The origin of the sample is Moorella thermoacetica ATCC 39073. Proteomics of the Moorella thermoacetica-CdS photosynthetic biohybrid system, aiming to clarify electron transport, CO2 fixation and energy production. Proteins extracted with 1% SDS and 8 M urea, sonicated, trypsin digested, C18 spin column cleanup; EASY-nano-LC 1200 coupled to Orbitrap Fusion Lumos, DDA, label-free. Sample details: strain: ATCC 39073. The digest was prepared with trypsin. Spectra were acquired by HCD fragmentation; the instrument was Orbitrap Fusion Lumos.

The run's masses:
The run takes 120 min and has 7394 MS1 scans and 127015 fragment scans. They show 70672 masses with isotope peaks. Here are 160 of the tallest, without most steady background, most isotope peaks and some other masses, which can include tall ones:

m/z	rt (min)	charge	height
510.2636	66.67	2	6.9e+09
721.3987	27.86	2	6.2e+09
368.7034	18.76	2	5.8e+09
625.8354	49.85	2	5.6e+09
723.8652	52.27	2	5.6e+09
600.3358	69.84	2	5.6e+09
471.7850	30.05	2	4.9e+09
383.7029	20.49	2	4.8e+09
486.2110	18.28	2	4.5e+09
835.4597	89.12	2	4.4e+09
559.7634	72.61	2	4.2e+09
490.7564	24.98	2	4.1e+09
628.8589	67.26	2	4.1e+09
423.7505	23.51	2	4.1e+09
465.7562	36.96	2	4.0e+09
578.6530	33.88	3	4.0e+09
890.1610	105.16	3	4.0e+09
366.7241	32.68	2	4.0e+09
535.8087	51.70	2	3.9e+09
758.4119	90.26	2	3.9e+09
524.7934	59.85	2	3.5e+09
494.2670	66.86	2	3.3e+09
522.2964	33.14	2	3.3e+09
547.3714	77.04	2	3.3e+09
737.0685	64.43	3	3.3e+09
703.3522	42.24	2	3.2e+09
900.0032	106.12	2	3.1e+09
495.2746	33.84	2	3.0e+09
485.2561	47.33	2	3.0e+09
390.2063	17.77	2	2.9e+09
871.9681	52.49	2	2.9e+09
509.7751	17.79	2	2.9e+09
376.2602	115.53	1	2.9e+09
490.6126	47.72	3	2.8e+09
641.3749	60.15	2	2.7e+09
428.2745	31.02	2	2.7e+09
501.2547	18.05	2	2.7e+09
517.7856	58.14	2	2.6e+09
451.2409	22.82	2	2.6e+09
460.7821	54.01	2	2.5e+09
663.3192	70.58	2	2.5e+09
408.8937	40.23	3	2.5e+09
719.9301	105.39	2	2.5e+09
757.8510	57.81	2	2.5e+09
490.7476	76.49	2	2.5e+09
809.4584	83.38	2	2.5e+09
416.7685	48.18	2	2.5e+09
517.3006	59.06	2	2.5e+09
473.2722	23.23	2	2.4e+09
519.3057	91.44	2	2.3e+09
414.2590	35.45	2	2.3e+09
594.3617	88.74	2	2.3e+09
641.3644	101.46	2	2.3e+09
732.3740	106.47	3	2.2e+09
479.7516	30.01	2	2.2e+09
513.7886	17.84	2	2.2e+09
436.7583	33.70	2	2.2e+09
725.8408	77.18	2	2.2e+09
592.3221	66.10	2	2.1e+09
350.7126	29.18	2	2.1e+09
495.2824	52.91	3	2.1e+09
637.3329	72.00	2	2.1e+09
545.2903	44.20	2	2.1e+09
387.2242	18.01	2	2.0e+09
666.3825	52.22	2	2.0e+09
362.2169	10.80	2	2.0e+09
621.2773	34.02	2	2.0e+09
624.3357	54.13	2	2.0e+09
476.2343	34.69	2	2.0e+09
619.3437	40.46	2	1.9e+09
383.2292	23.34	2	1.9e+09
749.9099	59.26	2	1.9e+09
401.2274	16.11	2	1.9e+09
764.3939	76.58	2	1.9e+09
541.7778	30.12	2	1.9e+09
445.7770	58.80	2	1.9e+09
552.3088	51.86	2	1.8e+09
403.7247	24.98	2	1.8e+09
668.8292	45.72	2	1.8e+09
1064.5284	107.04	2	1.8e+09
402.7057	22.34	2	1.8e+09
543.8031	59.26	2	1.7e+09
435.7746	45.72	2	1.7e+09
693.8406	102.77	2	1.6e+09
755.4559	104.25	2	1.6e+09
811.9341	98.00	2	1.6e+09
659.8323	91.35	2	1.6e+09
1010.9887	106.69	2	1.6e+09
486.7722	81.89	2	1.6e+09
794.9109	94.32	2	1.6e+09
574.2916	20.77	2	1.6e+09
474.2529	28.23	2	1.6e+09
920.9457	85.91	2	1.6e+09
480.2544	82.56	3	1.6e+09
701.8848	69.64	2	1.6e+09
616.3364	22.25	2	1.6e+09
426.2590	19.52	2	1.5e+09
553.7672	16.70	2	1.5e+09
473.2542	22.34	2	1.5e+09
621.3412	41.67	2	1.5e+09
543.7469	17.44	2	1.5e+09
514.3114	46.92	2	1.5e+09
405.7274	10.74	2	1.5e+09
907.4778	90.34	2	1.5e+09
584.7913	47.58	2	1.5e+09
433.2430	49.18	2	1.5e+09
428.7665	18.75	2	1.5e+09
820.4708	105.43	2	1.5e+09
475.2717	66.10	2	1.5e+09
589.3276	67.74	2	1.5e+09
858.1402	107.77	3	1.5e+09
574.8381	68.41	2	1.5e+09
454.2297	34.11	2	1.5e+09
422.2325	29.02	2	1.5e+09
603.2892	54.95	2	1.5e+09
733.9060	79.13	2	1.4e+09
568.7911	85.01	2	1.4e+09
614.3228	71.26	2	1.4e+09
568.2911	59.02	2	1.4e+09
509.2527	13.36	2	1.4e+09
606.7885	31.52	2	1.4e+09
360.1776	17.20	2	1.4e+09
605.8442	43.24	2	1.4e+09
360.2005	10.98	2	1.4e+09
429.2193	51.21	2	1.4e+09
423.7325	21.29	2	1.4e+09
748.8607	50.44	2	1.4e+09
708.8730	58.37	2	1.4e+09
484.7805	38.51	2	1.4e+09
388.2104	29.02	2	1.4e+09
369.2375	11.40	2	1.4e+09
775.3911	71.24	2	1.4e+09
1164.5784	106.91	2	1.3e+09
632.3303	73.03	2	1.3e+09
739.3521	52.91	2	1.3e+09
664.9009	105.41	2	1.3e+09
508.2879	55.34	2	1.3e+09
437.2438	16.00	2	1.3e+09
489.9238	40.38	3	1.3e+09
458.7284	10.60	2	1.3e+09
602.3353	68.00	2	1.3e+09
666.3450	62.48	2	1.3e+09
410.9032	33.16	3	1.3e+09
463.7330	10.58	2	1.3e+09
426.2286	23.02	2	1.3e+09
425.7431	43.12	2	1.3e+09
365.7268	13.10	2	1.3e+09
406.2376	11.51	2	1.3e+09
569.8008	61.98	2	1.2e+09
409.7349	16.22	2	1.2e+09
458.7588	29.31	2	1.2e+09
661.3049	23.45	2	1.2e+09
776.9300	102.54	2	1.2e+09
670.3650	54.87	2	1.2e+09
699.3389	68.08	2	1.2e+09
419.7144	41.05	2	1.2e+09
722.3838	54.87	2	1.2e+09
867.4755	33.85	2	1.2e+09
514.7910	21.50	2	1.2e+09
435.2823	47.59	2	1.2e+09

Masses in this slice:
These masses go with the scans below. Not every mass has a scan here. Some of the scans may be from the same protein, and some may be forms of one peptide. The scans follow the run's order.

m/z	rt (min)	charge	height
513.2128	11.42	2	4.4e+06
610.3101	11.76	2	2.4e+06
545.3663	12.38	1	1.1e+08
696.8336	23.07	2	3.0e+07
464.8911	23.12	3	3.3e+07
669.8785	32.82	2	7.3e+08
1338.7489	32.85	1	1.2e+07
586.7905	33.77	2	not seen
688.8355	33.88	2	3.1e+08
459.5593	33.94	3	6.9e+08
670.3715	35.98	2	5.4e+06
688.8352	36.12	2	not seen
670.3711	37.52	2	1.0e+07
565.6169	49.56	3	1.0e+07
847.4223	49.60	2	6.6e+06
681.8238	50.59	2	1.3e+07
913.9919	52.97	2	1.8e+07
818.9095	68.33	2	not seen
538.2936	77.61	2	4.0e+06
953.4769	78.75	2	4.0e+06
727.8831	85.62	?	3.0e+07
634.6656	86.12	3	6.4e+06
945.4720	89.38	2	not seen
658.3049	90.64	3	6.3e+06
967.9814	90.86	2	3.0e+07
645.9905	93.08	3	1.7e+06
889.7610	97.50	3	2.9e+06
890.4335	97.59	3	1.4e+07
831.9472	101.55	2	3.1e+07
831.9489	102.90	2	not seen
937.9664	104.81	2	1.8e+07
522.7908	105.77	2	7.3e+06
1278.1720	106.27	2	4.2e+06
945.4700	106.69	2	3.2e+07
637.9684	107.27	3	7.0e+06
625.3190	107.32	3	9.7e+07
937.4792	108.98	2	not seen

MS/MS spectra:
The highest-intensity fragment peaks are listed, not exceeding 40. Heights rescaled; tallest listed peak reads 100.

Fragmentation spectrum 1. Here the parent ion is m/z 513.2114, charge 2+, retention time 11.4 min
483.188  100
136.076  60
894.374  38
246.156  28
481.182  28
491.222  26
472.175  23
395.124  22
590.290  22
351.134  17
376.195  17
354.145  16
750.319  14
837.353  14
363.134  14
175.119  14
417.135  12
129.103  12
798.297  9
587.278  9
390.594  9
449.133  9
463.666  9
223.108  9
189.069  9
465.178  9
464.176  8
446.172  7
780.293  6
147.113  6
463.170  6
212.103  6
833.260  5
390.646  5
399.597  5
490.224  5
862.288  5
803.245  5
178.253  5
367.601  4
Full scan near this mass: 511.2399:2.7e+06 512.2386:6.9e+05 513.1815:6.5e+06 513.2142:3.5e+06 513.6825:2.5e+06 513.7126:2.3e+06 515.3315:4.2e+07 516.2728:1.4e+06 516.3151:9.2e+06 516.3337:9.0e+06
Identified fragments:
ion	m/z
y1 +R	175.119
y3 +NS	376.195
y4 +D	491.222
y5 +V	590.290
y6 +C(cam)	750.319
y7 +S	837.353
y8 +G	894.374
b2 +MG	189.069
Interpretation: MGSC(cam)VDNSR (99%)
Protein: Carbon monoxide dehydrogenase/acetyl-CoA synthase subunit beta (P27989)

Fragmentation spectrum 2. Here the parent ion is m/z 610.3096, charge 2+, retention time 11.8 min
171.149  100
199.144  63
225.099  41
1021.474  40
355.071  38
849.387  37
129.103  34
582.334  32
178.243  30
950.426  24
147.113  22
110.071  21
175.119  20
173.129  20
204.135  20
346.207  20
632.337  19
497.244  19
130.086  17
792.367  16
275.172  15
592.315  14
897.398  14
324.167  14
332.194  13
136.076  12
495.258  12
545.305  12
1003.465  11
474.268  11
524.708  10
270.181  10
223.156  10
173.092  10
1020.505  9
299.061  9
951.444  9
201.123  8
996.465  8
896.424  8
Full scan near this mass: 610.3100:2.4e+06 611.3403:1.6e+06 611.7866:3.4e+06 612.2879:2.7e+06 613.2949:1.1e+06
Identified fragments:
ion	m/z
y1 +K	147.113
y2 +G	204.135
y3 +A	275.172
y4 +A	346.207
y5 +Q	474.268
y6 +A	545.305
y7 +S	632.337
y8 +C(cam)	792.367
y9 +G	849.387
y11 +AT	1021.474
b2 +VV	199.144
b3 +A	270.181
y1-H2O	129.103
y1-NH3	130.086
y11-H2O	1003.465
a2	171.149
internal AT	173.092
Interpretation: VVATGC(cam)SAQAAGK (99%)
Protein: Carbon monoxide dehydrogenase/acetyl-CoA synthase subunit beta (P27989)

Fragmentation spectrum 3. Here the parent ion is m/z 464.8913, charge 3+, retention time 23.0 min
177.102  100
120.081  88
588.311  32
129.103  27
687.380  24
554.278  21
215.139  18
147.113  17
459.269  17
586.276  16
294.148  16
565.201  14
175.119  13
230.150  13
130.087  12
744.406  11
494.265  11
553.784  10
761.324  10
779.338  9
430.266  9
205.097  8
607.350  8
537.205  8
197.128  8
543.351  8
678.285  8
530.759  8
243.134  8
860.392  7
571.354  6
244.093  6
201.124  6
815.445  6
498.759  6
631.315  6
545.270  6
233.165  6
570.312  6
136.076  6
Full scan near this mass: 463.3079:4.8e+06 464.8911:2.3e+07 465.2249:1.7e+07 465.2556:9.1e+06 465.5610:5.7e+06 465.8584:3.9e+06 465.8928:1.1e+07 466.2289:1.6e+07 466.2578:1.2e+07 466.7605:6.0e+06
Identified fragments:
ion	m/z
y1 +K	147.113
y2 +M(ox)	294.148
y4 +TV	494.265
y5 +L	607.350
y6 +H	744.406
y9^2 +DNS	530.759
b2 +GF	205.097
y1-H2O	129.103
y1-NH3	130.087
y2-CH4SO	230.150
y4-CH4SO	430.266
y5-CH4SO	543.351
y9-CH4SO^2	498.759
y10-NH3^2	586.276
a2	177.102
internal LT-H2O	197.128
internal TV	201.124
internal LT	215.139
internal QD	244.093
immonium F	120.081
Interpretation: GFQDNSHLTVM(ox)K (99%)
Protein: Carbon monoxide dehydrogenase/acetyl-CoA synthase subunit beta (P27989)

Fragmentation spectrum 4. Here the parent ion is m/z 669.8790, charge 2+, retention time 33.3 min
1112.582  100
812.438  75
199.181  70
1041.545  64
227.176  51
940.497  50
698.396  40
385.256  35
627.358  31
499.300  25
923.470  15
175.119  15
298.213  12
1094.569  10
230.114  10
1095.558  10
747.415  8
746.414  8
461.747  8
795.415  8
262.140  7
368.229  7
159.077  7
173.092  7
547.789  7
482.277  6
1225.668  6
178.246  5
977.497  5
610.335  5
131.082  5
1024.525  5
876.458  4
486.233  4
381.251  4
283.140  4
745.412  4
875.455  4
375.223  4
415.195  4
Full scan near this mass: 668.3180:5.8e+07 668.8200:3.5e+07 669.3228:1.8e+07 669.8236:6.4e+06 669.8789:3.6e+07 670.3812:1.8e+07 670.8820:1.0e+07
Identified fragments:
ion	m/z
y1 +R	175.119
y3 +PI	385.256
y4 +N	499.300
y5 +Q	627.358
y6 +A	698.396
y7 +N	812.438
y8 +Q	940.497
y9 +T	1041.545
y10 +A	1112.582
y11 +L	1225.668
b2 +LL	227.176
b3 +A	298.213
y3-NH3	368.229
y4-NH3	482.277
y5-NH3	610.335
y7-NH3	795.415
y8-NH3	923.470
y9-NH3	1024.525
y10-H2O	1094.569
y10-NH3	1095.558
y10-H2O^2	547.789
b4-H2O	381.251
a2	199.181
internal AT	173.092
internal TQ	230.114
internal ATQN	415.195
Interpretation: LLATQNAQNPIR (99%)
Protein: Carbon monoxide dehydrogenase/acetyl-CoA synthase subunit beta (P27989)

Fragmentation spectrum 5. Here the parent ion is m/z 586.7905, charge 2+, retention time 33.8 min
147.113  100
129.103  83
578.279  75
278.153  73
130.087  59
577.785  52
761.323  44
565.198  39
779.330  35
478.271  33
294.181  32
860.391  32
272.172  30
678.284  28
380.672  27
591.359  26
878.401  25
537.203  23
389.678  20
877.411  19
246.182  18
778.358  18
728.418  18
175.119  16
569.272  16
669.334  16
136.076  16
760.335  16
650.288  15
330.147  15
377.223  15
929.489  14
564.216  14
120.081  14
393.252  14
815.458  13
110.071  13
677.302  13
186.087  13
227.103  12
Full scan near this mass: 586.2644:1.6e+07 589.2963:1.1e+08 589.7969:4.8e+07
Identified fragments:
ion	m/z
y1 +K	147.113
y2 +M	278.153
y3 +V	377.223
y4 +T	478.271
y5 +L	591.359
y6 +H	728.418
y7 +S	815.458
y8 +N	929.489
y1-H2O	129.103
y1-NH3	130.087
b5-H2O	564.216
b5-NH3	565.198
b6-H2O	677.302
b6-NH3	678.284
b7-H2O	778.358
b7-NH3	779.330
b7-H2O^2	389.678
b8-H2O	877.411
b8-NH3	878.401
a3	330.147
prec-H2O^2	577.785
prec-NH3^2	578.279
immonium H	110.071
Interpretation: QDNSHLTVMK (99%)
Protein: Carbon monoxide dehydrogenase/acetyl-CoA synthase subunit beta (P27989)

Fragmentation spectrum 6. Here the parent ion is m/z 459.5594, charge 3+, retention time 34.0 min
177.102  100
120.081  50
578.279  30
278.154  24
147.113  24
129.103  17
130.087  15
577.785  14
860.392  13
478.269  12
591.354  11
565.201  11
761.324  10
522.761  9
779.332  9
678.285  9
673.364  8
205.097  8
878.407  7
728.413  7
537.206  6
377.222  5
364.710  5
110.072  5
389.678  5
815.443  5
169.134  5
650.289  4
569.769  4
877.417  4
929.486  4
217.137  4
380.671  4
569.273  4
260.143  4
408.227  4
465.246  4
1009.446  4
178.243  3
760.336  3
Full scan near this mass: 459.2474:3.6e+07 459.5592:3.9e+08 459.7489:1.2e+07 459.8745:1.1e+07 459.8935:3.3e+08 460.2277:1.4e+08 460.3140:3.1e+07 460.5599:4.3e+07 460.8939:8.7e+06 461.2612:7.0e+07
Against scan 3, the neutral mass is about 16.00 Da lighter. The peaks in common include that scan's b2 and y1. Shifted by that mass, divided by the ion's charge: scan 3's y2 to 278.154, y4 to 478.269, y5 to 591.354, y6 to 728.413, y9^2 to 522.761.
Identified fragments:
ion	m/z
y1 +K	147.113
y2 +M	278.154
y3 +V	377.222
y4 +T	478.269
y5 +L	591.354
y6 +H	728.413
y6^2	364.710
y7 +S	815.443
y7^2	408.227
y8 +N	929.486
y8^2	465.246
y9^2 +D	522.761
b2 +GF	205.097
y1-H2O	129.103
y1-NH3	130.087
y2-H2O	260.143
y10-H2O^2	577.785
y10-NH3^2	578.279
a2	177.102
immonium H	110.072
immonium F	120.081
Interpretation: GFQDNSHLTVMK (99%)
Protein: Carbon monoxide dehydrogenase/acetyl-CoA synthase subunit beta (P27989)

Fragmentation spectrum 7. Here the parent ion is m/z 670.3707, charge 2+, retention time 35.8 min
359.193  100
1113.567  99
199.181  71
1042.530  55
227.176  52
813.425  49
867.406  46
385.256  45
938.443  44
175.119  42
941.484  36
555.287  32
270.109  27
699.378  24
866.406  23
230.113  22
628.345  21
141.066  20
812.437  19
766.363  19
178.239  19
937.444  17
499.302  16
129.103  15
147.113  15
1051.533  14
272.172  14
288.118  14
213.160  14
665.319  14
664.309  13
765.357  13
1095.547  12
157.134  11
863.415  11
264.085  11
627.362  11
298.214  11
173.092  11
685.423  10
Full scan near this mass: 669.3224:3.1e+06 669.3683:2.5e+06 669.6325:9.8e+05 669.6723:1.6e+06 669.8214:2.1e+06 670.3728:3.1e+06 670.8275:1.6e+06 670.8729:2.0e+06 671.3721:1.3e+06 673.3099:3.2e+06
Against scan 4, this peptide measures about 0.98 Da heavier. The peaks in common include scan 4's b2, b3, y1, y3 and y4. Shifted by that mass: that scan's y5 to 628.345, y6 to 699.378, y7 to 813.425, y8 to 941.484, y9 to 1042.530.
Identified fragments:
ion	m/z
y1 +R	175.119
y3 +PI	385.256
y4 +N	499.302
y5 +Q(deam)	628.345
y6 +A	699.378
y7 +N	813.425
y8 +Q	941.484
y9 +T	1042.530
y10 +A	1113.567
b2 +LL	227.176
b3 +A	298.214
y10-H2O	1095.547
a2	199.181
internal AT	173.092
internal TQ	230.113
Interpretation: LLATQNAQ(deam)NPIR (80%); else LLATQNAQN(deam)PIR (15%)
Protein: Carbon monoxide dehydrogenase/acetyl-CoA synthase subunit beta (P27989)

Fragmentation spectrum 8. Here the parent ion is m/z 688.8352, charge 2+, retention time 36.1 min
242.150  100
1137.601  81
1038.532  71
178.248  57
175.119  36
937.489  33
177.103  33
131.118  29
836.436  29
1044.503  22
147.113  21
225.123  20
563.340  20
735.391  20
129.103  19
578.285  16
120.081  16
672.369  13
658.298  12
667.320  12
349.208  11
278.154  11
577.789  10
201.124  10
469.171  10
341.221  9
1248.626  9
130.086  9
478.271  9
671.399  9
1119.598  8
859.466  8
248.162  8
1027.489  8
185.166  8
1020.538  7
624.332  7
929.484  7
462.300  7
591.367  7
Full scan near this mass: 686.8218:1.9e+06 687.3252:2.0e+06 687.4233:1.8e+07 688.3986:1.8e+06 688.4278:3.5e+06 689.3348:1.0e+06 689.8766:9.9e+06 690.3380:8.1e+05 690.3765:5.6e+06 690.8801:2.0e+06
The same neutral mass as scan 6, in a different charge state, but 2 min later. Shared peaks include that scan's y1, y2, y4 and y8.
Identified fragments:
ion	m/z
y1 +K	147.113
y2 +M	278.154
y4 +TV	478.271
y8	929.484
y9 +D	1044.503
y1-H2O	129.103
y1-NH3	130.086
y9-NH3	1027.489
y10-H2O^2	577.789
y10-NH3^2	578.285
a2	177.103
immonium F	120.081
Interpretation: GFQDNSHLTVMK (90%)
Protein: Carbon monoxide dehydrogenase/acetyl-CoA synthase subunit beta (P27989)

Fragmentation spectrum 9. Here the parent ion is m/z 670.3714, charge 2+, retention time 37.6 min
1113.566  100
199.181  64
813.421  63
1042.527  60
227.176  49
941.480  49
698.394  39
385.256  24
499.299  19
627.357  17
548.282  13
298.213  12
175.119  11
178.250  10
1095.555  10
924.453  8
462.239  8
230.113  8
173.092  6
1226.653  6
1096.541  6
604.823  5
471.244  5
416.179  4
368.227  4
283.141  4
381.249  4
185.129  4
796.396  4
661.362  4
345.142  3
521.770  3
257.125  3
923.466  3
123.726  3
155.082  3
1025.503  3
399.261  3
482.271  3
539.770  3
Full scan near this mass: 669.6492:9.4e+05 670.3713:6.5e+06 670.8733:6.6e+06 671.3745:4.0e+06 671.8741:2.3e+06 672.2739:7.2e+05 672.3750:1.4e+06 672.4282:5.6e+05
Relative to scan 4, this peptide measures about 0.98 Da heavier. The peaks in common include that scan's b2, b3, y1, y3, y4, y5 and y6. Shifted by that mass: that scan's y7 to 813.421, y8 to 941.480, y9 to 1042.527, y10 to 1113.566, y11 to 1226.653.
Identified fragments:
ion	m/z
y1 +R	175.119
y3 +PI	385.256
y4 +N	499.299
y5 +Q	627.357
y6 +A	698.394
y7 +N(deam)	813.421
y8 +Q	941.480
y8^2	471.244
y9 +T	1042.527
y9^2	521.770
y10 +A	1113.566
y11 +L	1226.653
b2 +LL	227.176
b3 +A	298.213
b4 +T	399.261
y3-NH3	368.227
y4-NH3	482.271
y7-NH3	796.396
y8-NH3	924.453
y9-NH3	1025.503
y10-H2O	1095.555
y10-NH3	1096.541
y10-H2O^2	548.282
y11-H2O^2	604.823
b4-H2O	381.249
a2	199.181
prec-H2O^2	661.362
internal AT-H2O	155.082
internal AT	173.092
internal LA	185.129
internal TQ	230.113
internal TQN(deam)	345.142
internal ATQN(deam)	416.179
Interpretation: LLATQN(deam)AQNPIR (99%)
Protein: Carbon monoxide dehydrogenase/acetyl-CoA synthase subunit beta (P27989)

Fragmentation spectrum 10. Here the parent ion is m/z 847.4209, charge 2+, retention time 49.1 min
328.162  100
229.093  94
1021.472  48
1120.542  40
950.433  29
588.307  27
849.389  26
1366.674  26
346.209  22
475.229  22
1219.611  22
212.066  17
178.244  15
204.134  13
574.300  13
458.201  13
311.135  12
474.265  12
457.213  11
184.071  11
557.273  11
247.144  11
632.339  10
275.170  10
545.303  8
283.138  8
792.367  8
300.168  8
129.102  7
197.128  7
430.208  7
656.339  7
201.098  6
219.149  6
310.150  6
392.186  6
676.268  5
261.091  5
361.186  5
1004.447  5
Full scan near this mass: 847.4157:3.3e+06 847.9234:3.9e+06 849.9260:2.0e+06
Compared with scan 2, this peptide measures about 474.22 Da heavier. The peaks in common include that scan's y3, y4, y5, y6, y7, y8, y9 and y11.
Identified fragments:
ion	m/z
y2 +GK	204.134
y3 +A	275.170
y4 +A	346.209
y5 +Q	474.265
y6 +A	545.303
y7 +S	632.339
y8 +C(cam)	792.367
y9 +G	849.389
y10 +T	950.433
y11 +A	1021.472
y12 +V	1120.542
y13 +V	1219.611
y14 +F	1366.674
b2 +NN	229.093
b3 +V	328.162
b4 +F	475.229
b5 +V	574.300
y1-H2O	129.102
y11-NH3	1004.447
b2-NH3	212.066
b3-H2O	310.150
b3-NH3	311.135
b4-NH3	458.201
b5-NH3	557.273
b6-NH3	656.339
a2	201.098
a3	300.168
internal VF-CO	219.149
internal VF	247.144
internal NVF	361.186
Interpretation: NNVFVVATGC(cam)SAQAAGK (99%)
Protein: Carbon monoxide dehydrogenase/acetyl-CoA synthase subunit beta (P27989)

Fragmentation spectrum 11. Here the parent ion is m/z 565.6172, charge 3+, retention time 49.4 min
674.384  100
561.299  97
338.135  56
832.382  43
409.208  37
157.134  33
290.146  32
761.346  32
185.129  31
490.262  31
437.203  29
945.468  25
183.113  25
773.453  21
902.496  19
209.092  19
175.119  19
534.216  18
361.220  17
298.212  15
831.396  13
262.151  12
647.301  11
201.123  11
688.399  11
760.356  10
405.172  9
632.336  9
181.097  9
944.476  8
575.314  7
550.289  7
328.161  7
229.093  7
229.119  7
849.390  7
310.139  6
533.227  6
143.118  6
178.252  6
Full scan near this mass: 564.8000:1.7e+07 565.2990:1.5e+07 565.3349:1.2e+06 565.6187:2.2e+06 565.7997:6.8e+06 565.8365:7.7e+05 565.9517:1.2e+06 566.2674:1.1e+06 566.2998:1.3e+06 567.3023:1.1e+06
Identified fragments:
ion	m/z
y7	632.336
y9 +GC(cam)	849.390
b2 +NN	229.093
b3 +V	328.161
Interpretation: NNVFVVATGC(cam)SAQAAGK selected as M+1 (55%)
Protein: Carbon monoxide dehydrogenase/acetyl-CoA synthase subunit beta (P27989), if the peptide is right

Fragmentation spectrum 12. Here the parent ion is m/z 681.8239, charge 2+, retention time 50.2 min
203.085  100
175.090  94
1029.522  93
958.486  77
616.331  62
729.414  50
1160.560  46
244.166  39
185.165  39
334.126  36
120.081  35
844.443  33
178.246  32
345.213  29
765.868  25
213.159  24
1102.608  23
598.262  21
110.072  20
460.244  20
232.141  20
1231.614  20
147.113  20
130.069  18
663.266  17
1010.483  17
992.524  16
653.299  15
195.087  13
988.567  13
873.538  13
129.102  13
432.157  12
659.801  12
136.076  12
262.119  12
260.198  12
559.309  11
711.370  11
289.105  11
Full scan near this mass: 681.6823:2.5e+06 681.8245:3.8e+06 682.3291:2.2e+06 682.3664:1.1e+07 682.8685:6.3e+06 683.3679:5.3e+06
Identified fragments:
ion	m/z
y1 +K	147.113
y2 +P	244.166
y3 +T	345.213
y4 +D	460.244
y5 +V	559.309
y6 +G	616.331
y7 +L	729.414
y8 +D	844.443
y9 +N	958.486
y10 +A	1029.522
y11 +M	1160.560
b2 +MA	203.085
b3 +M	334.126
y1-H2O	129.102
a2	175.090
internal MAND	432.157
Interpretation: MAMANDLGVDTPK (99%)
Protein: Carbon monoxide dehydrogenase/acetyl-CoA synthase subunit beta (P27989)

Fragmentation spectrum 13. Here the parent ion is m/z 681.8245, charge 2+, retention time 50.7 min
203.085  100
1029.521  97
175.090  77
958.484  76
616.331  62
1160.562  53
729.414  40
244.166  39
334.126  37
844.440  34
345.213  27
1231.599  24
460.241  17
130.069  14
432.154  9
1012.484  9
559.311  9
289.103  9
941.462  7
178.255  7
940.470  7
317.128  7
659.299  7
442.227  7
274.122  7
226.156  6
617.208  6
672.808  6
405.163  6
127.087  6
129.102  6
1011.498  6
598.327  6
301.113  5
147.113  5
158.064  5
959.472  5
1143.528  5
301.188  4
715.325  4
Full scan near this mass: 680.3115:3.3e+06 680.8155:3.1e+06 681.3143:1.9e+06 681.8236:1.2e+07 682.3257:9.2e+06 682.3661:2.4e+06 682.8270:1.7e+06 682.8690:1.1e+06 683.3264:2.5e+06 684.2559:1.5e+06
The same precursor as scan 12 and at about the same time. Shared peaks include that scan's y4, y5, y6, y7, y8, y9, y10 and y11.
Identified fragments:
ion	m/z
y1 +K	147.113
y2 +P	244.166
y3 +T	345.213
y4 +D	460.241
y5 +V	559.311
y6 +G	616.331
y7 +L	729.414
y8 +D	844.440
y9 +N	958.484
y10 +A	1029.521
y11 +M	1160.562
y12 +A	1231.599
b2 +MA	203.085
b3 +M	334.126
b4 +A	405.163
y1-H2O	129.102
y2-H2O	226.156
y4-H2O	442.227
y9-H2O	940.470
y9-NH3	941.462
y11-NH3	1143.528
b6-NH3	617.208
a2	175.090
internal AMA	274.122
internal AND	301.113
internal MAN	317.128
internal MAND	432.154
Interpretation: MAMANDLGVDTPK (99%)
Protein: Carbon monoxide dehydrogenase/acetyl-CoA synthase subunit beta (P27989)

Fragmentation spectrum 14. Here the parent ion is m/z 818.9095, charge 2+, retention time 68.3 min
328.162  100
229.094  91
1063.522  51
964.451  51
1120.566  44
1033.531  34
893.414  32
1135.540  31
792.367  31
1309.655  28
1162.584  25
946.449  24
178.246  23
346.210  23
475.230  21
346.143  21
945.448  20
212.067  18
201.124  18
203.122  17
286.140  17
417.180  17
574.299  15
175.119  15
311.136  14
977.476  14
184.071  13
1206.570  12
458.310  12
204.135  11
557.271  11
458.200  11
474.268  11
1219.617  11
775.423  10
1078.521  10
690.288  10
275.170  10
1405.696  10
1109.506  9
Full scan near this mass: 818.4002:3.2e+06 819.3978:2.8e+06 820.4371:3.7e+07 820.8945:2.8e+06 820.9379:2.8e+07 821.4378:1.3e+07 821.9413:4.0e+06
Relative to scan 10, this peptide measures about 57.02 Da lighter. Recurring here: that scan's b2, b3, b4, b5, y2, y3, y4 and y5. Moved by the same mass: scan 10's y9 to 792.367, y10 to 893.414, y11 to 964.451, y12 to 1063.522, y13 to 1162.584.
Identified fragments:
ion	m/z
y2 +GK	204.135
y3 +A	275.170
y4 +A	346.210
y5 +Q	474.268
y9	792.367
y10 +T	893.414
y11 +A	964.451
y12 +V	1063.522
y13 +V	1162.584
y14 +F	1309.655
b2 +NN	229.094
b3 +V	328.162
b4 +F	475.230
b5 +V	574.299
y11-H2O	946.449
b2-NH3	212.067
b3-NH3	311.136
b4-NH3	458.200
b5-NH3	557.271
Interpretation: NNVFVVATGCSAQAAGK (99%)
Protein: Carbon monoxide dehydrogenase/acetyl-CoA synthase subunit beta (P27989)

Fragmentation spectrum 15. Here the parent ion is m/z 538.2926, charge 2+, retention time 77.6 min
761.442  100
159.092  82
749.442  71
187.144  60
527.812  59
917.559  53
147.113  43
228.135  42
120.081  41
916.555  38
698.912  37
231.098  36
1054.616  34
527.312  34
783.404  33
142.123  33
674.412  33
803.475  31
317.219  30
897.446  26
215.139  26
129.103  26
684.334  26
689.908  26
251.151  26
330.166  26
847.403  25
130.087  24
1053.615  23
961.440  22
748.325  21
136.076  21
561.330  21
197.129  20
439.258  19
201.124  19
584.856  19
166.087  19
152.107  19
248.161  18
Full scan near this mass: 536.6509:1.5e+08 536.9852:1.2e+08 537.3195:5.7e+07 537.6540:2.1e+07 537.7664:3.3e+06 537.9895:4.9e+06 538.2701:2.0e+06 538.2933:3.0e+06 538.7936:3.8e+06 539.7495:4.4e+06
Identified fragments:
ion	m/z
y1 +K	147.113
y2 +T	248.161
y5 +EAL	561.330
y6 +L	674.412
y7 +S	761.442
y1-H2O	129.103
y1-NH3	130.087
internal SLE	330.166
immonium W	159.092
Interpretation: AGWSLEALTK (99%)
Protein: Carbon monoxide dehydrogenase/acetyl-CoA synthase subunit beta (P27989)

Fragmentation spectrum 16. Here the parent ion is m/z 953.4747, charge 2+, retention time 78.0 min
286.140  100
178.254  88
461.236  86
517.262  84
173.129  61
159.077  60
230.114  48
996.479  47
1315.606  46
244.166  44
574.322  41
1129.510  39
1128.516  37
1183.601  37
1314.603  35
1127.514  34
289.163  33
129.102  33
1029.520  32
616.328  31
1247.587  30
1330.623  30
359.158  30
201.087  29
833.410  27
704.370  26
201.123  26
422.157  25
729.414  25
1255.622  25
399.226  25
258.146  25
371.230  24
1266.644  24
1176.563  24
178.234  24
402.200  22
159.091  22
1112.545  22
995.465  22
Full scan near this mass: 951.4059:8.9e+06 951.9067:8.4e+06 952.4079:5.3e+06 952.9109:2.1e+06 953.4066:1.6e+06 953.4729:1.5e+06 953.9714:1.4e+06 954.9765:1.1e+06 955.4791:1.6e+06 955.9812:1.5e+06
Compared with scan 13, the neutral mass is about 543.30 Da heavier. Recurring here: scan 13's y2, y6, y7 and y10.
Identified fragments:
ion	m/z
y2 +PK	244.166
y6	616.328
y7 +L	729.414
y10 +AND	1029.520
y11 +M(ox)	1176.563
y12 +A	1247.587
b3 +AVD	286.140
b4 +L	399.226
y1-H2O	129.102
y12-CH4SO	1183.601
y13-CH4SO	1330.623
a3	258.146
a4	371.230
Interpretation: AVDLLM(ox)AM(ox)ANDLGVDTPK (85%)
Protein: Carbon monoxide dehydrogenase/acetyl-CoA synthase subunit beta (P27989)

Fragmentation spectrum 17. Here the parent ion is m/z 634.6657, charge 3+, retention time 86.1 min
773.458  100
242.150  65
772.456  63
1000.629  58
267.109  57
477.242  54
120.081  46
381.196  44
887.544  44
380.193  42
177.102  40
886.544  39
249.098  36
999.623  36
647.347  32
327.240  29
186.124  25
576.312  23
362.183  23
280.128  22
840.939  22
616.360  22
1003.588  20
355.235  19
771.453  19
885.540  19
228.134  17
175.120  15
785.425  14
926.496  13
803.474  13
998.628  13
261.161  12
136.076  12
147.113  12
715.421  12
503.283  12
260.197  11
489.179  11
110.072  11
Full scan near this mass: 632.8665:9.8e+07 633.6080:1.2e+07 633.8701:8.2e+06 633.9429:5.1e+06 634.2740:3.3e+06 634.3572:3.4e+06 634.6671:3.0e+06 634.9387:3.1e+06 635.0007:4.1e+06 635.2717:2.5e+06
Identified fragments:
ion	m/z
y1 +K	147.113
y2 +L	260.197
y6	803.474
y8 +TV	1003.588
y13^2	785.425
y14-NH3^2	840.939
a2	177.102
immonium H	110.072
immonium F	120.081
Interpretation: GFQDNSHLTVMK(ac)ELLK (30%)
Protein: Carbon monoxide dehydrogenase/acetyl-CoA synthase subunit beta (P27989), if the peptide is right

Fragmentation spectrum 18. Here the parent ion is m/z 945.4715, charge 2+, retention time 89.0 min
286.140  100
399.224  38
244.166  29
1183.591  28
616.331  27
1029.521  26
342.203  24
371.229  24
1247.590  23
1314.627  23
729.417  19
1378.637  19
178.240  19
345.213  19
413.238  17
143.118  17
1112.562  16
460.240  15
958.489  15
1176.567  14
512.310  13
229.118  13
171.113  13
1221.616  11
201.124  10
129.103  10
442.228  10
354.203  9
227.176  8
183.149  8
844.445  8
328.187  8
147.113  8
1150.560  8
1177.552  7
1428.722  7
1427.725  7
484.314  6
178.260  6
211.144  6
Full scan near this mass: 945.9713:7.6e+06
Relative to scan 16, the neutral mass is about 16.01 Da lighter. Recurring here: that scan's b3, b4, y2, y6, y7, y10, y11 and y12.
Identified fragments:
ion	m/z
y1 +K	147.113
y2 +P	244.166
y3 +T	345.213
y4 +D	460.240
y6 +GV	616.331
y7 +L	729.417
y8 +D	844.445
y9 +N	958.489
y10 +A	1029.521
y11 +M(ox)	1176.567
y12 +A	1247.590
y13 +M	1378.637
b2 +AV	171.113
b3 +D	286.140
b4 +L	399.224
b5 +L	512.310
y1-H2O	129.103
y3-NH3	328.187
y4-H2O	442.228
y11-CH4SO	1112.562
y12-CH4SO	1183.591
y14-CH4SO	1427.725
a2	143.118
a4	371.229
a5	484.314
internal DL-CO	201.124
internal LL	227.176
internal DL	229.118
internal DLL	342.203
y14-CH4SO 13C	1428.722
Interpretation: AVDLLMAM(ox)ANDLGVDTPK (99%)
Protein: Carbon monoxide dehydrogenase/acetyl-CoA synthase subunit beta (P27989)

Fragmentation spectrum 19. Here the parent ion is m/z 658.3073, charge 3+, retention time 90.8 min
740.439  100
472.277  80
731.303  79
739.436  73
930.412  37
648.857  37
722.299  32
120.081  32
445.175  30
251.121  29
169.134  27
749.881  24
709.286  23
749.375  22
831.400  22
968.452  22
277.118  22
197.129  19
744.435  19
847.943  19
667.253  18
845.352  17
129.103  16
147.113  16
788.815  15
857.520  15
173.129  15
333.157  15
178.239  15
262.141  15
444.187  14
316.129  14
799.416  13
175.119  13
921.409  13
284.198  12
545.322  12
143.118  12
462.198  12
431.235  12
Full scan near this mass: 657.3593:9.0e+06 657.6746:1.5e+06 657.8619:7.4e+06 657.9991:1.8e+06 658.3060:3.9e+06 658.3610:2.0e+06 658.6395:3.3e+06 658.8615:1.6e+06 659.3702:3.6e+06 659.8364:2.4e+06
Identified fragments:
ion	m/z
y1 +K	147.113
y13^2	731.303
y14^2 +D	788.815
y15^2 +L	845.352
y17^2 +GL	930.412
b3 +LGL	284.198
y1-H2O	129.103
y13-H2O^2	722.299
y17-H2O^2	921.409
a2	143.118
Interpretation: LGLLDPANVETYC(cam)GDGLK plus a potassium ion in place of a proton (+37.956 Da), site not determined (35%)
Protein: Carbon monoxide dehydrogenase/acetyl-CoA synthase subunit beta (P27989), if the peptide is right

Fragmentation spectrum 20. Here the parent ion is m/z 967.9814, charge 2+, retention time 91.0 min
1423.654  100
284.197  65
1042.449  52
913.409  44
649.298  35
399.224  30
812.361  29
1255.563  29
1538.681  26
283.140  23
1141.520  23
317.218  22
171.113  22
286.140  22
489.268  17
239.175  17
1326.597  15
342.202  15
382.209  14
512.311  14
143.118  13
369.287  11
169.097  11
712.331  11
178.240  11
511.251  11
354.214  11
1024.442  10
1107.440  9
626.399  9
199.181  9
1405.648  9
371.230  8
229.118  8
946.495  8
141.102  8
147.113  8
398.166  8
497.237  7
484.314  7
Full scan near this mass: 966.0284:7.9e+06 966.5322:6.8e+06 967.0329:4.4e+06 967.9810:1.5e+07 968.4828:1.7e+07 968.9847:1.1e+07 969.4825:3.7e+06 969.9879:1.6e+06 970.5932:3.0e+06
Identified fragments:
ion	m/z
y1 +K	147.113
y3 +GL	317.218
y5 +GD	489.268
y6 +C(cam)	649.298
y7 +Y	812.361
y8 +T	913.409
y9 +E	1042.449
y10 +V	1141.520
y11 +N	1255.563
y12 +A	1326.597
y13 +P	1423.654
y13^2	712.331
y14 +D	1538.681
b2 +LG	171.113
b3 +L	284.197
b5 +LD	512.311
y9-H2O	1024.442
y13-H2O	1405.648
a2	143.118
a5	484.314
internal PA-CO	141.102
internal PA	169.097
internal LD	229.118
internal PAN	283.140
internal DGL	286.140
internal LLD	342.202
internal PANV	382.209
internal DPAN	398.166
internal GLLD	399.224
internal PANVE	511.251
Interpretation: LGLLDPANVETYC(cam)GDGLK (99%)
Protein: Carbon monoxide dehydrogenase/acetyl-CoA synthase subunit beta (P27989)

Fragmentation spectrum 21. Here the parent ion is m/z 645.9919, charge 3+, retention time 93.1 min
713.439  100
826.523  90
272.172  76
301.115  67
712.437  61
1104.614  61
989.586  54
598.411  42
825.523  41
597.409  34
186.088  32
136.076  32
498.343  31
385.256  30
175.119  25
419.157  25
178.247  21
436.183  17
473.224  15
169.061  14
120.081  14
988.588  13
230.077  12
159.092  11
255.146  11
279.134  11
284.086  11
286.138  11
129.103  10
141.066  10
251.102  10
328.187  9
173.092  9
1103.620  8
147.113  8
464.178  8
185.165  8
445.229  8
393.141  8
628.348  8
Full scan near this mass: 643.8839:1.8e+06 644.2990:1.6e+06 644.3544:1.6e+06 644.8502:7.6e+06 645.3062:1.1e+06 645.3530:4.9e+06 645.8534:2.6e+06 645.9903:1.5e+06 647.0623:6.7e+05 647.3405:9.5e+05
Identified fragments:
ion	m/z
y1 +K	147.113
y1-H2O	129.103
immonium Y	136.076
Interpretation: LGLLDPANVETYC(cam)GDGLK selected as M+1 (30%); else KGEPGSGDYERVIC(cam)QIK (10%)
Protein: Carbon monoxide dehydrogenase/acetyl-CoA synthase subunit beta (P27989), if the peptide is right

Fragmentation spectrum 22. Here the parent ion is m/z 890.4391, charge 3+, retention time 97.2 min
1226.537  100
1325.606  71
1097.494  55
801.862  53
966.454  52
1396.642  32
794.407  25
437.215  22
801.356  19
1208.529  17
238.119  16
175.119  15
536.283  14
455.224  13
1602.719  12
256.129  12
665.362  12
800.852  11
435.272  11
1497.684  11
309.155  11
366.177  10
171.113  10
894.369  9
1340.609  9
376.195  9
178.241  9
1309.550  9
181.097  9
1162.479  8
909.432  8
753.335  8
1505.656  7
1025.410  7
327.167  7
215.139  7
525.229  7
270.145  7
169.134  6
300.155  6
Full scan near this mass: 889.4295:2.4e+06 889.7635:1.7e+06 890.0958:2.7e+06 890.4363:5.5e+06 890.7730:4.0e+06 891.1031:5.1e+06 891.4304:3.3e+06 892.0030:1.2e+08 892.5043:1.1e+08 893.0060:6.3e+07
Against scan 1, this peptide measures about 1643.89 Da heavier. Shared peaks include scan 1's y1, y3 and y8.
Identified fragments:
ion	m/z
y1 +R	175.119
y3 +NS	376.195
y8	894.369
y9 +M	1025.410
y10 +H	1162.479
y11 +F	1309.550
y13 +PV	1505.656
y13^2	753.335
y14 +P	1602.719
y14^2	801.862
b2 +LG	171.113
b3 +E	300.155
b6-NH3	525.229
Interpretation: LGEGANIEIGLPPVFHMGSC(cam)VDNSR (90%)
Protein: Carbon monoxide dehydrogenase/acetyl-CoA synthase subunit beta (P27989)

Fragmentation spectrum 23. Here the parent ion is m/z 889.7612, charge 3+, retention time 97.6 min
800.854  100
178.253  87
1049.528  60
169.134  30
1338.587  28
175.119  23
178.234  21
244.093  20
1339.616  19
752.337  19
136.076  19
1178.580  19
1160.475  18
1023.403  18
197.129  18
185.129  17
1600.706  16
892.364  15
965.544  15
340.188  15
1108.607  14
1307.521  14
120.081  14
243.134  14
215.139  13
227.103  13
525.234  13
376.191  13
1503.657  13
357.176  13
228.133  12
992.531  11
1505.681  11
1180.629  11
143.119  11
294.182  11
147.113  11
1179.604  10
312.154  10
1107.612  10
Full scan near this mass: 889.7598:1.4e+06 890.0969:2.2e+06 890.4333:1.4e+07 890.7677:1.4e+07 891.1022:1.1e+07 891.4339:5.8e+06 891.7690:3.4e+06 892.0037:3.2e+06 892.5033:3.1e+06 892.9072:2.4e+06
Identified fragments:
ion	m/z
y1 +R	175.119
y3 +NS	376.191
y9	1023.403
y10 +H	1160.475
y11 +F	1307.521
y13 +PV	1503.657
y13^2	752.337
y14 +P	1600.706
y14^2	800.854
b4	357.176
b6-NH3	525.234
a2	143.119
internal GEG	244.093
internal PPV	294.182
immonium F	120.081
Interpretation: LGEGANIEIGLPPVFHM(ox)GSC(cam)VD(-h2o)NSR (20%); else LGEGANIEIGLPPVFHM(ox)GS(-h2o)C(cam)VDNSR (15%)
Protein: Carbon monoxide dehydrogenase/acetyl-CoA synthase subunit beta (P27989), if the peptide is right

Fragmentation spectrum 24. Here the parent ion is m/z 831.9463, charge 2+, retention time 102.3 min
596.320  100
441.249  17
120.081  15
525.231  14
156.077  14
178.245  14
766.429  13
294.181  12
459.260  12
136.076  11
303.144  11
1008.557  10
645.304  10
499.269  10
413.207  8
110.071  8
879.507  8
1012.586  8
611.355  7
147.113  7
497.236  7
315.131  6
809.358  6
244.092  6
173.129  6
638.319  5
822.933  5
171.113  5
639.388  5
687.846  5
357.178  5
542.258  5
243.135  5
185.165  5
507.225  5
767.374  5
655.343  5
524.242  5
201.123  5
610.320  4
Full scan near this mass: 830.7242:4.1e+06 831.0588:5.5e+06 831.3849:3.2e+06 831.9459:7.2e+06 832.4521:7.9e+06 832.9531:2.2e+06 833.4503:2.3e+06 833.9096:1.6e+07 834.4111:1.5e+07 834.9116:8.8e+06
Identified fragments:
ion	m/z
y1 +H	156.077
y2 +F	303.144
y4 +PV	499.269
y5 +P	596.320
y7 +GL	766.429
y8 +I	879.507
y9 +E	1008.557
b2 +LG	171.113
b4 +EG	357.178
b6 +AN	542.258
b7 +I	655.343
b6-H2O	524.242
b6-NH3	525.231
b7-NH3	638.319
internal IE	243.135
internal GEG	244.092
internal PPV	294.181
internal GEGA	315.131
internal PPVF	441.249
immonium H	110.071
immonium F	120.081
Interpretation: LGEGANIEIGLPPVFH (99%)
Protein: Carbon monoxide dehydrogenase/acetyl-CoA synthase subunit beta (P27989)

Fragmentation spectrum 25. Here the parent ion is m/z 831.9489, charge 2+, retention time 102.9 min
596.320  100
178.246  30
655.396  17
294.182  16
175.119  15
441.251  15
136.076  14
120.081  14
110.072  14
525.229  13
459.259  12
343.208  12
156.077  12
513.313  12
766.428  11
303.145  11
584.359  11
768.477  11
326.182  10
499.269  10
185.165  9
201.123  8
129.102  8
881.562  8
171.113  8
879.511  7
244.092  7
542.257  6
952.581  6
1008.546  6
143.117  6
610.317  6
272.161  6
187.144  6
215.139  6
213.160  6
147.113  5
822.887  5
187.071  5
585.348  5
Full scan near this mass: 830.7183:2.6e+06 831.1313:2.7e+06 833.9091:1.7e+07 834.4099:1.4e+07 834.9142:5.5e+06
Same precursor as scan 24. The peaks in common include scan 24's b6, y1, y2, y4, y5, y7, y8 and y9.
Identified fragments:
ion	m/z
y1 +H	156.077
y2 +F	303.145
y4 +PV	499.269
y5 +P	596.320
y7 +GL	766.428
y8 +I	879.511
y9 +E	1008.546
b2 +LG	171.113
b6	542.257
b6-NH3	525.229
a2	143.117
a3	272.161
internal GE	187.071
internal GEG	244.092
internal PPV	294.182
internal PPVF	441.251
immonium H	110.072
immonium F	120.081
Interpretation: LGEGANIEIGLPPVFH (99%)
Protein: Carbon monoxide dehydrogenase/acetyl-CoA synthase subunit beta (P27989)

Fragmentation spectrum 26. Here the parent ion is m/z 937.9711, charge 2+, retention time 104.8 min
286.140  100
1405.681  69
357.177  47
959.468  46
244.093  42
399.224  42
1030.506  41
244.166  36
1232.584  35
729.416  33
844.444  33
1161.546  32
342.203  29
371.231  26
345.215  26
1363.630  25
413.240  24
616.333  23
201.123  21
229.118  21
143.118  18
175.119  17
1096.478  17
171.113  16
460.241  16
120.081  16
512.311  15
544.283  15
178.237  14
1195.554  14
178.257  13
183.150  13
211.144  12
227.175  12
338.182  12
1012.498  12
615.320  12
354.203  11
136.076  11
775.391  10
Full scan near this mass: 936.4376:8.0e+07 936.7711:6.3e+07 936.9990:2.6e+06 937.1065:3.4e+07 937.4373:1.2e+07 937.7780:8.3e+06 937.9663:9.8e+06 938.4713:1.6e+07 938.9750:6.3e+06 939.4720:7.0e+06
Compared with scan 18, the neutral mass is about 15.00 Da lighter. Shared peaks include that scan's b4, b5, y2, y3, y4, y6, y7 and y8. Shifted by that mass: scan 18's y11 to 1161.546, y12 to 1232.584, y13 to 1363.630.
Identified fragments:
ion	m/z
y2 +PK	244.166
y3 +T	345.215
y4 +D	460.241
y6 +GV	616.333
y7 +L	729.416
y8 +D	844.444
y9 +N(deam)	959.468
y10 +A	1030.506
y11 +M	1161.546
y12 +A	1232.584
y13 +M	1363.630
b2 +AV	171.113
b3 +D	286.140
b4 +L	399.224
b5 +L	512.311
y10-H2O	1012.498
a2	143.118
a4	371.231
internal DL-CO	201.123
internal LL	227.175
internal DL	229.118
internal DLL	342.203
Interpretation: AVDLLMAMAN(deam)DLGVDTPK (99%)
Protein: Carbon monoxide dehydrogenase/acetyl-CoA synthase subunit beta (P27989)

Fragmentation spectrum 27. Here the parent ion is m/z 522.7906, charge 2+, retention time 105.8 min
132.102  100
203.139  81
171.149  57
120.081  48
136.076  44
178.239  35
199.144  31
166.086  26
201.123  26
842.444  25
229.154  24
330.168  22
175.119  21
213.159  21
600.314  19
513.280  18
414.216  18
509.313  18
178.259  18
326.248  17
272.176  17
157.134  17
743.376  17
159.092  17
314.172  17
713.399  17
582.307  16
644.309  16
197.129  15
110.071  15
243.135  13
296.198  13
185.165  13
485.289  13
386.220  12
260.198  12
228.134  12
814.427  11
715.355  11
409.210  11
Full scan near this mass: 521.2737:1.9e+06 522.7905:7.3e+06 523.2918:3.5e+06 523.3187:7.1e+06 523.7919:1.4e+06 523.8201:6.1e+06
Identified fragments:
ion	m/z
y1 +L	132.102
y2 +A	203.139
b2 +VV	199.144
b5 +AGW	513.280
b6 +S	600.314
b7 +L	713.399
b8 +E	842.444
y3-H2O	314.172
b6-H2O	582.307
a2	171.149
a5	485.289
internal SL	201.123
internal VAG	228.134
internal LE	243.135
internal SLE	330.168
internal VAGW	414.216
immonium W	159.092
Interpretation: VVAGWSLEAL (99%)
Protein: Carbon monoxide dehydrogenase/acetyl-CoA synthase subunit beta (P27989)

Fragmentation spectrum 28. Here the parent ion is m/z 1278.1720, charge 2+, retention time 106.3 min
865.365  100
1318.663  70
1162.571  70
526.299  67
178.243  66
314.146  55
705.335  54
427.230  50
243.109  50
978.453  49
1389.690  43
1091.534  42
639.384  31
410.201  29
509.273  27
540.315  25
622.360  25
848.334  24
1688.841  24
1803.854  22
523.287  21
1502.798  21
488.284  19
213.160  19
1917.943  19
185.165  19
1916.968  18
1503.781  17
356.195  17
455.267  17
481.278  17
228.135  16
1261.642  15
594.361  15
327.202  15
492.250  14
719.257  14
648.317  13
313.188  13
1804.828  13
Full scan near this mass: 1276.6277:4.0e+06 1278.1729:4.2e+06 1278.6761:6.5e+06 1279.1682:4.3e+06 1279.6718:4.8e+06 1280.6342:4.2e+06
Identified fragments:
ion	m/z
y4	488.284
y5 +C(cam)	648.317
y6 +G	705.335
y7 +C(cam)	865.365
y8 +I	978.453
y9 +L	1091.534
y10 +A	1162.571
y11 +V	1261.642
y12 +G	1318.663
y13 +A	1389.690
y14 +L	1502.798
y16 +GE	1688.841
y17 +D	1803.854
y18 +L	1916.968
b2 +VL	213.160
b3 +N	327.202
b4 +Q	455.267
b5 +A	526.299
b6 +I	639.384
y7-NH3	848.334
b5-NH3	509.273
b6-NH3	622.360
a2	185.165
internal LN	228.135
internal NQ	243.109
internal QAI	313.188
internal NQA	314.146
internal LNQ	356.195
internal LNQA	427.230
Interpretation: VLNQAILDGELAGVALIC(cam)GC(cam)NNLK (99%)
Protein: Carbon monoxide dehydrogenase/acetyl-CoA synthase subunit beta (P27989)

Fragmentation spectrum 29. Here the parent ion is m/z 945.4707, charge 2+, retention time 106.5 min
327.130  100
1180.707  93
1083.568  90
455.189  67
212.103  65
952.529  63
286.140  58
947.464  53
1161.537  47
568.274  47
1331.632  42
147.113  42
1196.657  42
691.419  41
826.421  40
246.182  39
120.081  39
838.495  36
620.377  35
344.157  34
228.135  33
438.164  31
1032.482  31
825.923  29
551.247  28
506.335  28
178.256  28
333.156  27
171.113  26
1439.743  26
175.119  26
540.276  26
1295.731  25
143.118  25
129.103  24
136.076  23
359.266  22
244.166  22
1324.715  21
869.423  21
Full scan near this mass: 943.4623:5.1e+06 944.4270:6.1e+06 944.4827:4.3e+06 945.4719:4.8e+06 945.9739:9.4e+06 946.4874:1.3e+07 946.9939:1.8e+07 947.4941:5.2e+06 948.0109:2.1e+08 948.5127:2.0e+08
Same precursor as scan 18, but 18 min later. A modification may sit on another residue here, which would move the fragments between the two sites. Shared peaks include scan 18's b2, b3, y1 and y2.
Identified fragments:
ion	m/z
y1 +K	147.113
y2 +P	244.166
b2 +AV	171.113
b3 +D	286.140
b11	1161.537
b13 +LG	1331.632
y1-H2O	129.103
a2	143.118
Interpretation: AVDLLM(ox)AMANDLGVDTPK (50%); else AVDLLMAM(ox)ANDLGVDTPK (40%)
Protein: Carbon monoxide dehydrogenase/acetyl-CoA synthase subunit beta (P27989)

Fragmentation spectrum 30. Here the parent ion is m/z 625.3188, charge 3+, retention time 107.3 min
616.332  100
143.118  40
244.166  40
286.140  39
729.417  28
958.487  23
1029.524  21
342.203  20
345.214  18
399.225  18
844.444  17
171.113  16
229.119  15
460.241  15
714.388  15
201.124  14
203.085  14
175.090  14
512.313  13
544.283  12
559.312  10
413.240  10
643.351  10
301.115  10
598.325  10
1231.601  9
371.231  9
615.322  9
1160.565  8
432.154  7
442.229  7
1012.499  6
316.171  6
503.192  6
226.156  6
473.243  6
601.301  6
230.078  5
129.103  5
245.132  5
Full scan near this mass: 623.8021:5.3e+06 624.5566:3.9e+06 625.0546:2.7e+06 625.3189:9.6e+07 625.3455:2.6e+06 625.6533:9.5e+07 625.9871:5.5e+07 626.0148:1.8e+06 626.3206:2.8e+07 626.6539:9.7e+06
Relative to scan 26, the neutral mass is about 0.99 Da lighter. The peaks in common include scan 26's b4, b5, y2, y3, y4, y6, y7 and y8. Shifted by that mass: that scan's y9 to 958.487, y10 to 1029.524, y11 to 1160.565, y12 to 1231.601.
Identified fragments:
ion	m/z
y2 +PK	244.166
y3 +T	345.214
y4 +D	460.241
y5 +V	559.312
y6 +G	616.332
y7 +L	729.417
y8 +D	844.444
y9 +N	958.487
y10 +A	1029.524
y11 +M	1160.565
y12 +A	1231.601
b2 +AV	171.113
b3 +D	286.140
b4 +L	399.225
b5 +L	512.313
b6 +M	643.351
b7 +A	714.388
y1-H2O	129.103
y2-H2O	226.156
y4-H2O	442.229
y6-H2O	598.325
b10-H2O	1012.499
a2	143.118
a4	371.231
internal MA-CO	175.090
internal DL-CO	201.124
internal MA	203.085
internal DL	229.119
internal ND	230.078
internal LM	245.132
internal AND	301.115
internal LMA	316.171
internal DLL	342.203
internal MAND	432.154
internal DLLM	473.243
Interpretation: AVDLLMAMANDLGVDTPK (99%)
Protein: Carbon monoxide dehydrogenase/acetyl-CoA synthase subunit beta (P27989)

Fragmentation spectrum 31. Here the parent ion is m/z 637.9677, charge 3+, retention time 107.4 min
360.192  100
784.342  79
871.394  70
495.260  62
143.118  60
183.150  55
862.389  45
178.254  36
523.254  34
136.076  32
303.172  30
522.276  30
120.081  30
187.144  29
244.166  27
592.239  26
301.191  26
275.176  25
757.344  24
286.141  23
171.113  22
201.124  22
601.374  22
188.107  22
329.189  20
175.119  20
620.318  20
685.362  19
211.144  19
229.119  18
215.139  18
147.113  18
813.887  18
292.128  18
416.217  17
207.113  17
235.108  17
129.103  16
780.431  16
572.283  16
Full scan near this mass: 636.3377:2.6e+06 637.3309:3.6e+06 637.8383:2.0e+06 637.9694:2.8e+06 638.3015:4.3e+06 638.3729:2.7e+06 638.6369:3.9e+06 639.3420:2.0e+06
Identified fragments:
ion	m/z
y1 +K	147.113
y2 +P	244.166
y14^2	757.344
y15^2 +L	813.887
y16^2 +D	871.394
b2 +AV	171.113
b3 +D	286.141
y1-H2O	129.103
y16-H2O^2	862.389
a2	143.118
Interpretation: AVDLLMAMANDLGVDTPK with a calcium ion in place of two protons (+37.947 Da) (unlocalised) (25%)
Protein: Carbon monoxide dehydrogenase/acetyl-CoA synthase subunit beta (P27989), if the peptide is right

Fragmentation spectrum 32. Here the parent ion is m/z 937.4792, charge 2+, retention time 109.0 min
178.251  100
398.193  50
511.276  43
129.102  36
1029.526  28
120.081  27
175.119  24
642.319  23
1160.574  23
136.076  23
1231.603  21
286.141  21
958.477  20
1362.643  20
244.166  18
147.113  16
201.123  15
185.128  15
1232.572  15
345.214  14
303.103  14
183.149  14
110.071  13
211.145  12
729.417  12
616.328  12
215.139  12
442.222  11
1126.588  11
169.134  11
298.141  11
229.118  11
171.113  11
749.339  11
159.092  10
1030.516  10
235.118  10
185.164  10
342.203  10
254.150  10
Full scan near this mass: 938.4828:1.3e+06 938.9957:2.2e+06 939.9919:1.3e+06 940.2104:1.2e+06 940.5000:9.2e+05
The same neutral mass as scan 30, at another charge, but 2 min later. Shared peaks include scan 30's y2, y3, y6, y7, y9, y10, y11 and y12.
Identified fragments:
ion	m/z
y1 +K	147.113
y2 +P	244.166
y3 +T	345.214
y6 +GVD	616.328
y7 +L	729.417
y9 +ND	958.477
y10 +A	1029.526
y11 +M	1160.574
y12 +A	1231.603
y13 +M	1362.643
b2 +AV	171.113
b3 +D	286.141
b10	1030.516
y1-H2O	129.102
internal DLL	342.203
Interpretation: AVDLLMAMANDLGVDTPK (99%)
Protein: Carbon monoxide dehydrogenase/acetyl-CoA synthase subunit beta (P27989)

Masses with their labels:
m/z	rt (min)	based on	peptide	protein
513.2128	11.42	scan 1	MGSC(cam)VDNSR	Carbon monoxide dehydrogenase/acetyl-CoA synthase subunit beta (P27989)
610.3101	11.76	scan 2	VVATGC(cam)SAQAAGK	Carbon monoxide dehydrogenase/acetyl-CoA synthase subunit beta (P27989)
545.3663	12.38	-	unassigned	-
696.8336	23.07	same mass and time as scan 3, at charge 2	GFQDNSHLTVM(ox)K	Carbon monoxide dehydrogenase/acetyl-CoA synthase subunit beta (P27989)
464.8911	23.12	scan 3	GFQDNSHLTVM(ox)K	Carbon monoxide dehydrogenase/acetyl-CoA synthase subunit beta (P27989)
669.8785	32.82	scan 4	LLATQNAQNPIR	Carbon monoxide dehydrogenase/acetyl-CoA synthase subunit beta (P27989)
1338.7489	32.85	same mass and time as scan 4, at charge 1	LLATQNAQNPIR	Carbon monoxide dehydrogenase/acetyl-CoA synthase subunit beta (P27989)
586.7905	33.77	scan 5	QDNSHLTVMK	Carbon monoxide dehydrogenase/acetyl-CoA synthase subunit beta (P27989)
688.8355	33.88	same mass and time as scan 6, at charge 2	GFQDNSHLTVMK	Carbon monoxide dehydrogenase/acetyl-CoA synthase subunit beta (P27989)
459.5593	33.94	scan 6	GFQDNSHLTVMK	Carbon monoxide dehydrogenase/acetyl-CoA synthase subunit beta (P27989)
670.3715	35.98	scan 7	LLATQNAQ(deam)NPIR (site uncertain)	Carbon monoxide dehydrogenase/acetyl-CoA synthase subunit beta (P27989)
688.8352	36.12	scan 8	GFQDNSHLTVMK	Carbon monoxide dehydrogenase/acetyl-CoA synthase subunit beta (P27989)
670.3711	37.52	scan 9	LLATQN(deam)AQNPIR	Carbon monoxide dehydrogenase/acetyl-CoA synthase subunit beta (P27989)
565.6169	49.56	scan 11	NNVFVVATGC(cam)SAQAAGK selected as M+1 (uncertain)	Carbon monoxide dehydrogenase/acetyl-CoA synthase subunit beta (P27989), if the peptide is right
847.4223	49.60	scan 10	NNVFVVATGC(cam)SAQAAGK	Carbon monoxide dehydrogenase/acetyl-CoA synthase subunit beta (P27989)
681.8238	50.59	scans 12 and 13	MAMANDLGVDTPK	Carbon monoxide dehydrogenase/acetyl-CoA synthase subunit beta (P27989)
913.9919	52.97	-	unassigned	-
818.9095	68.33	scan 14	NNVFVVATGCSAQAAGK	Carbon monoxide dehydrogenase/acetyl-CoA synthase subunit beta (P27989)
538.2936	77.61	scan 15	AGWSLEALTK	Carbon monoxide dehydrogenase/acetyl-CoA synthase subunit beta (P27989)
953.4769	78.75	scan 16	AVDLLM(ox)AM(ox)ANDLGVDTPK	Carbon monoxide dehydrogenase/acetyl-CoA synthase subunit beta (P27989)
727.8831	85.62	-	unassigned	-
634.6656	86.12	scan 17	GFQDNSHLTVMK(ac)ELLK (only a guess)	Carbon monoxide dehydrogenase/acetyl-CoA synthase subunit beta (P27989), if the peptide is right
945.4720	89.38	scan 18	AVDLLMAM(ox)ANDLGVDTPK	Carbon monoxide dehydrogenase/acetyl-CoA synthase subunit beta (P27989)
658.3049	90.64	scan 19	LGLLDPANVETYC(cam)GDGLK plus a potassium ion in place of a proton (+37.956 Da), site not determined (only a guess)	Carbon monoxide dehydrogenase/acetyl-CoA synthase subunit beta (P27989), if the peptide is right
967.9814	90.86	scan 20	LGLLDPANVETYC(cam)GDGLK	Carbon monoxide dehydrogenase/acetyl-CoA synthase subunit beta (P27989)
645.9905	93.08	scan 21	LGLLDPANVETYC(cam)GDGLK selected as M+1 (only a guess)	Carbon monoxide dehydrogenase/acetyl-CoA synthase subunit beta (P27989), if the peptide is right
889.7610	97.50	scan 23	LGEGANIEIGLPPVFHM(ox)GSC(cam)VD(-h2o)NSR (only a guess)	Carbon monoxide dehydrogenase/acetyl-CoA synthase subunit beta (P27989), if the peptide is right
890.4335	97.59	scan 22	LGEGANIEIGLPPVFHMGSC(cam)VDNSR	Carbon monoxide dehydrogenase/acetyl-CoA synthase subunit beta (P27989)
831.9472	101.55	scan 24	LGEGANIEIGLPPVFH	Carbon monoxide dehydrogenase/acetyl-CoA synthase subunit beta (P27989)
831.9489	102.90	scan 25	LGEGANIEIGLPPVFH	Carbon monoxide dehydrogenase/acetyl-CoA synthase subunit beta (P27989)
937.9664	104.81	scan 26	AVDLLMAMAN(deam)DLGVDTPK	Carbon monoxide dehydrogenase/acetyl-CoA synthase subunit beta (P27989)
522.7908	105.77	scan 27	VVAGWSLEAL	Carbon monoxide dehydrogenase/acetyl-CoA synthase subunit beta (P27989)
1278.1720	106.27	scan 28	VLNQAILDGELAGVALIC(cam)GC(cam)NNLK	Carbon monoxide dehydrogenase/acetyl-CoA synthase subunit beta (P27989)
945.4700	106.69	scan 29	AVDLLM(ox)AMANDLGVDTPK (site uncertain)	Carbon monoxide dehydrogenase/acetyl-CoA synthase subunit beta (P27989)
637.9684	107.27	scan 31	AVDLLMAMANDLGVDTPK, carrying a calcium ion in place of two protons (+37.947 Da) at an undetermined site (only a guess)	Carbon monoxide dehydrogenase/acetyl-CoA synthase subunit beta (P27989), if the peptide is right
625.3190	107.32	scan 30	AVDLLMAMANDLGVDTPK	Carbon monoxide dehydrogenase/acetyl-CoA synthase subunit beta (P27989)
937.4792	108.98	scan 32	AVDLLMAMANDLGVDTPK	Carbon monoxide dehydrogenase/acetyl-CoA synthase subunit beta (P27989)

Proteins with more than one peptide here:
- Scans 1, 2, 3, 4, 5, 6, 7, 8, 9, 10, 12, 13, 14, 15, 16, 18, 20, 22, 24, 25, 26, 27, 28, 29, 30 and 32: 14 peptides of Carbon monoxide dehydrogenase/acetyl-CoA synthase subunit beta (P27989). These scans cover residues 427-486, 491-525 and 531-573 of its 674 residues. Scans 11, 17, 19, 21, 23 and 31 may belong here too.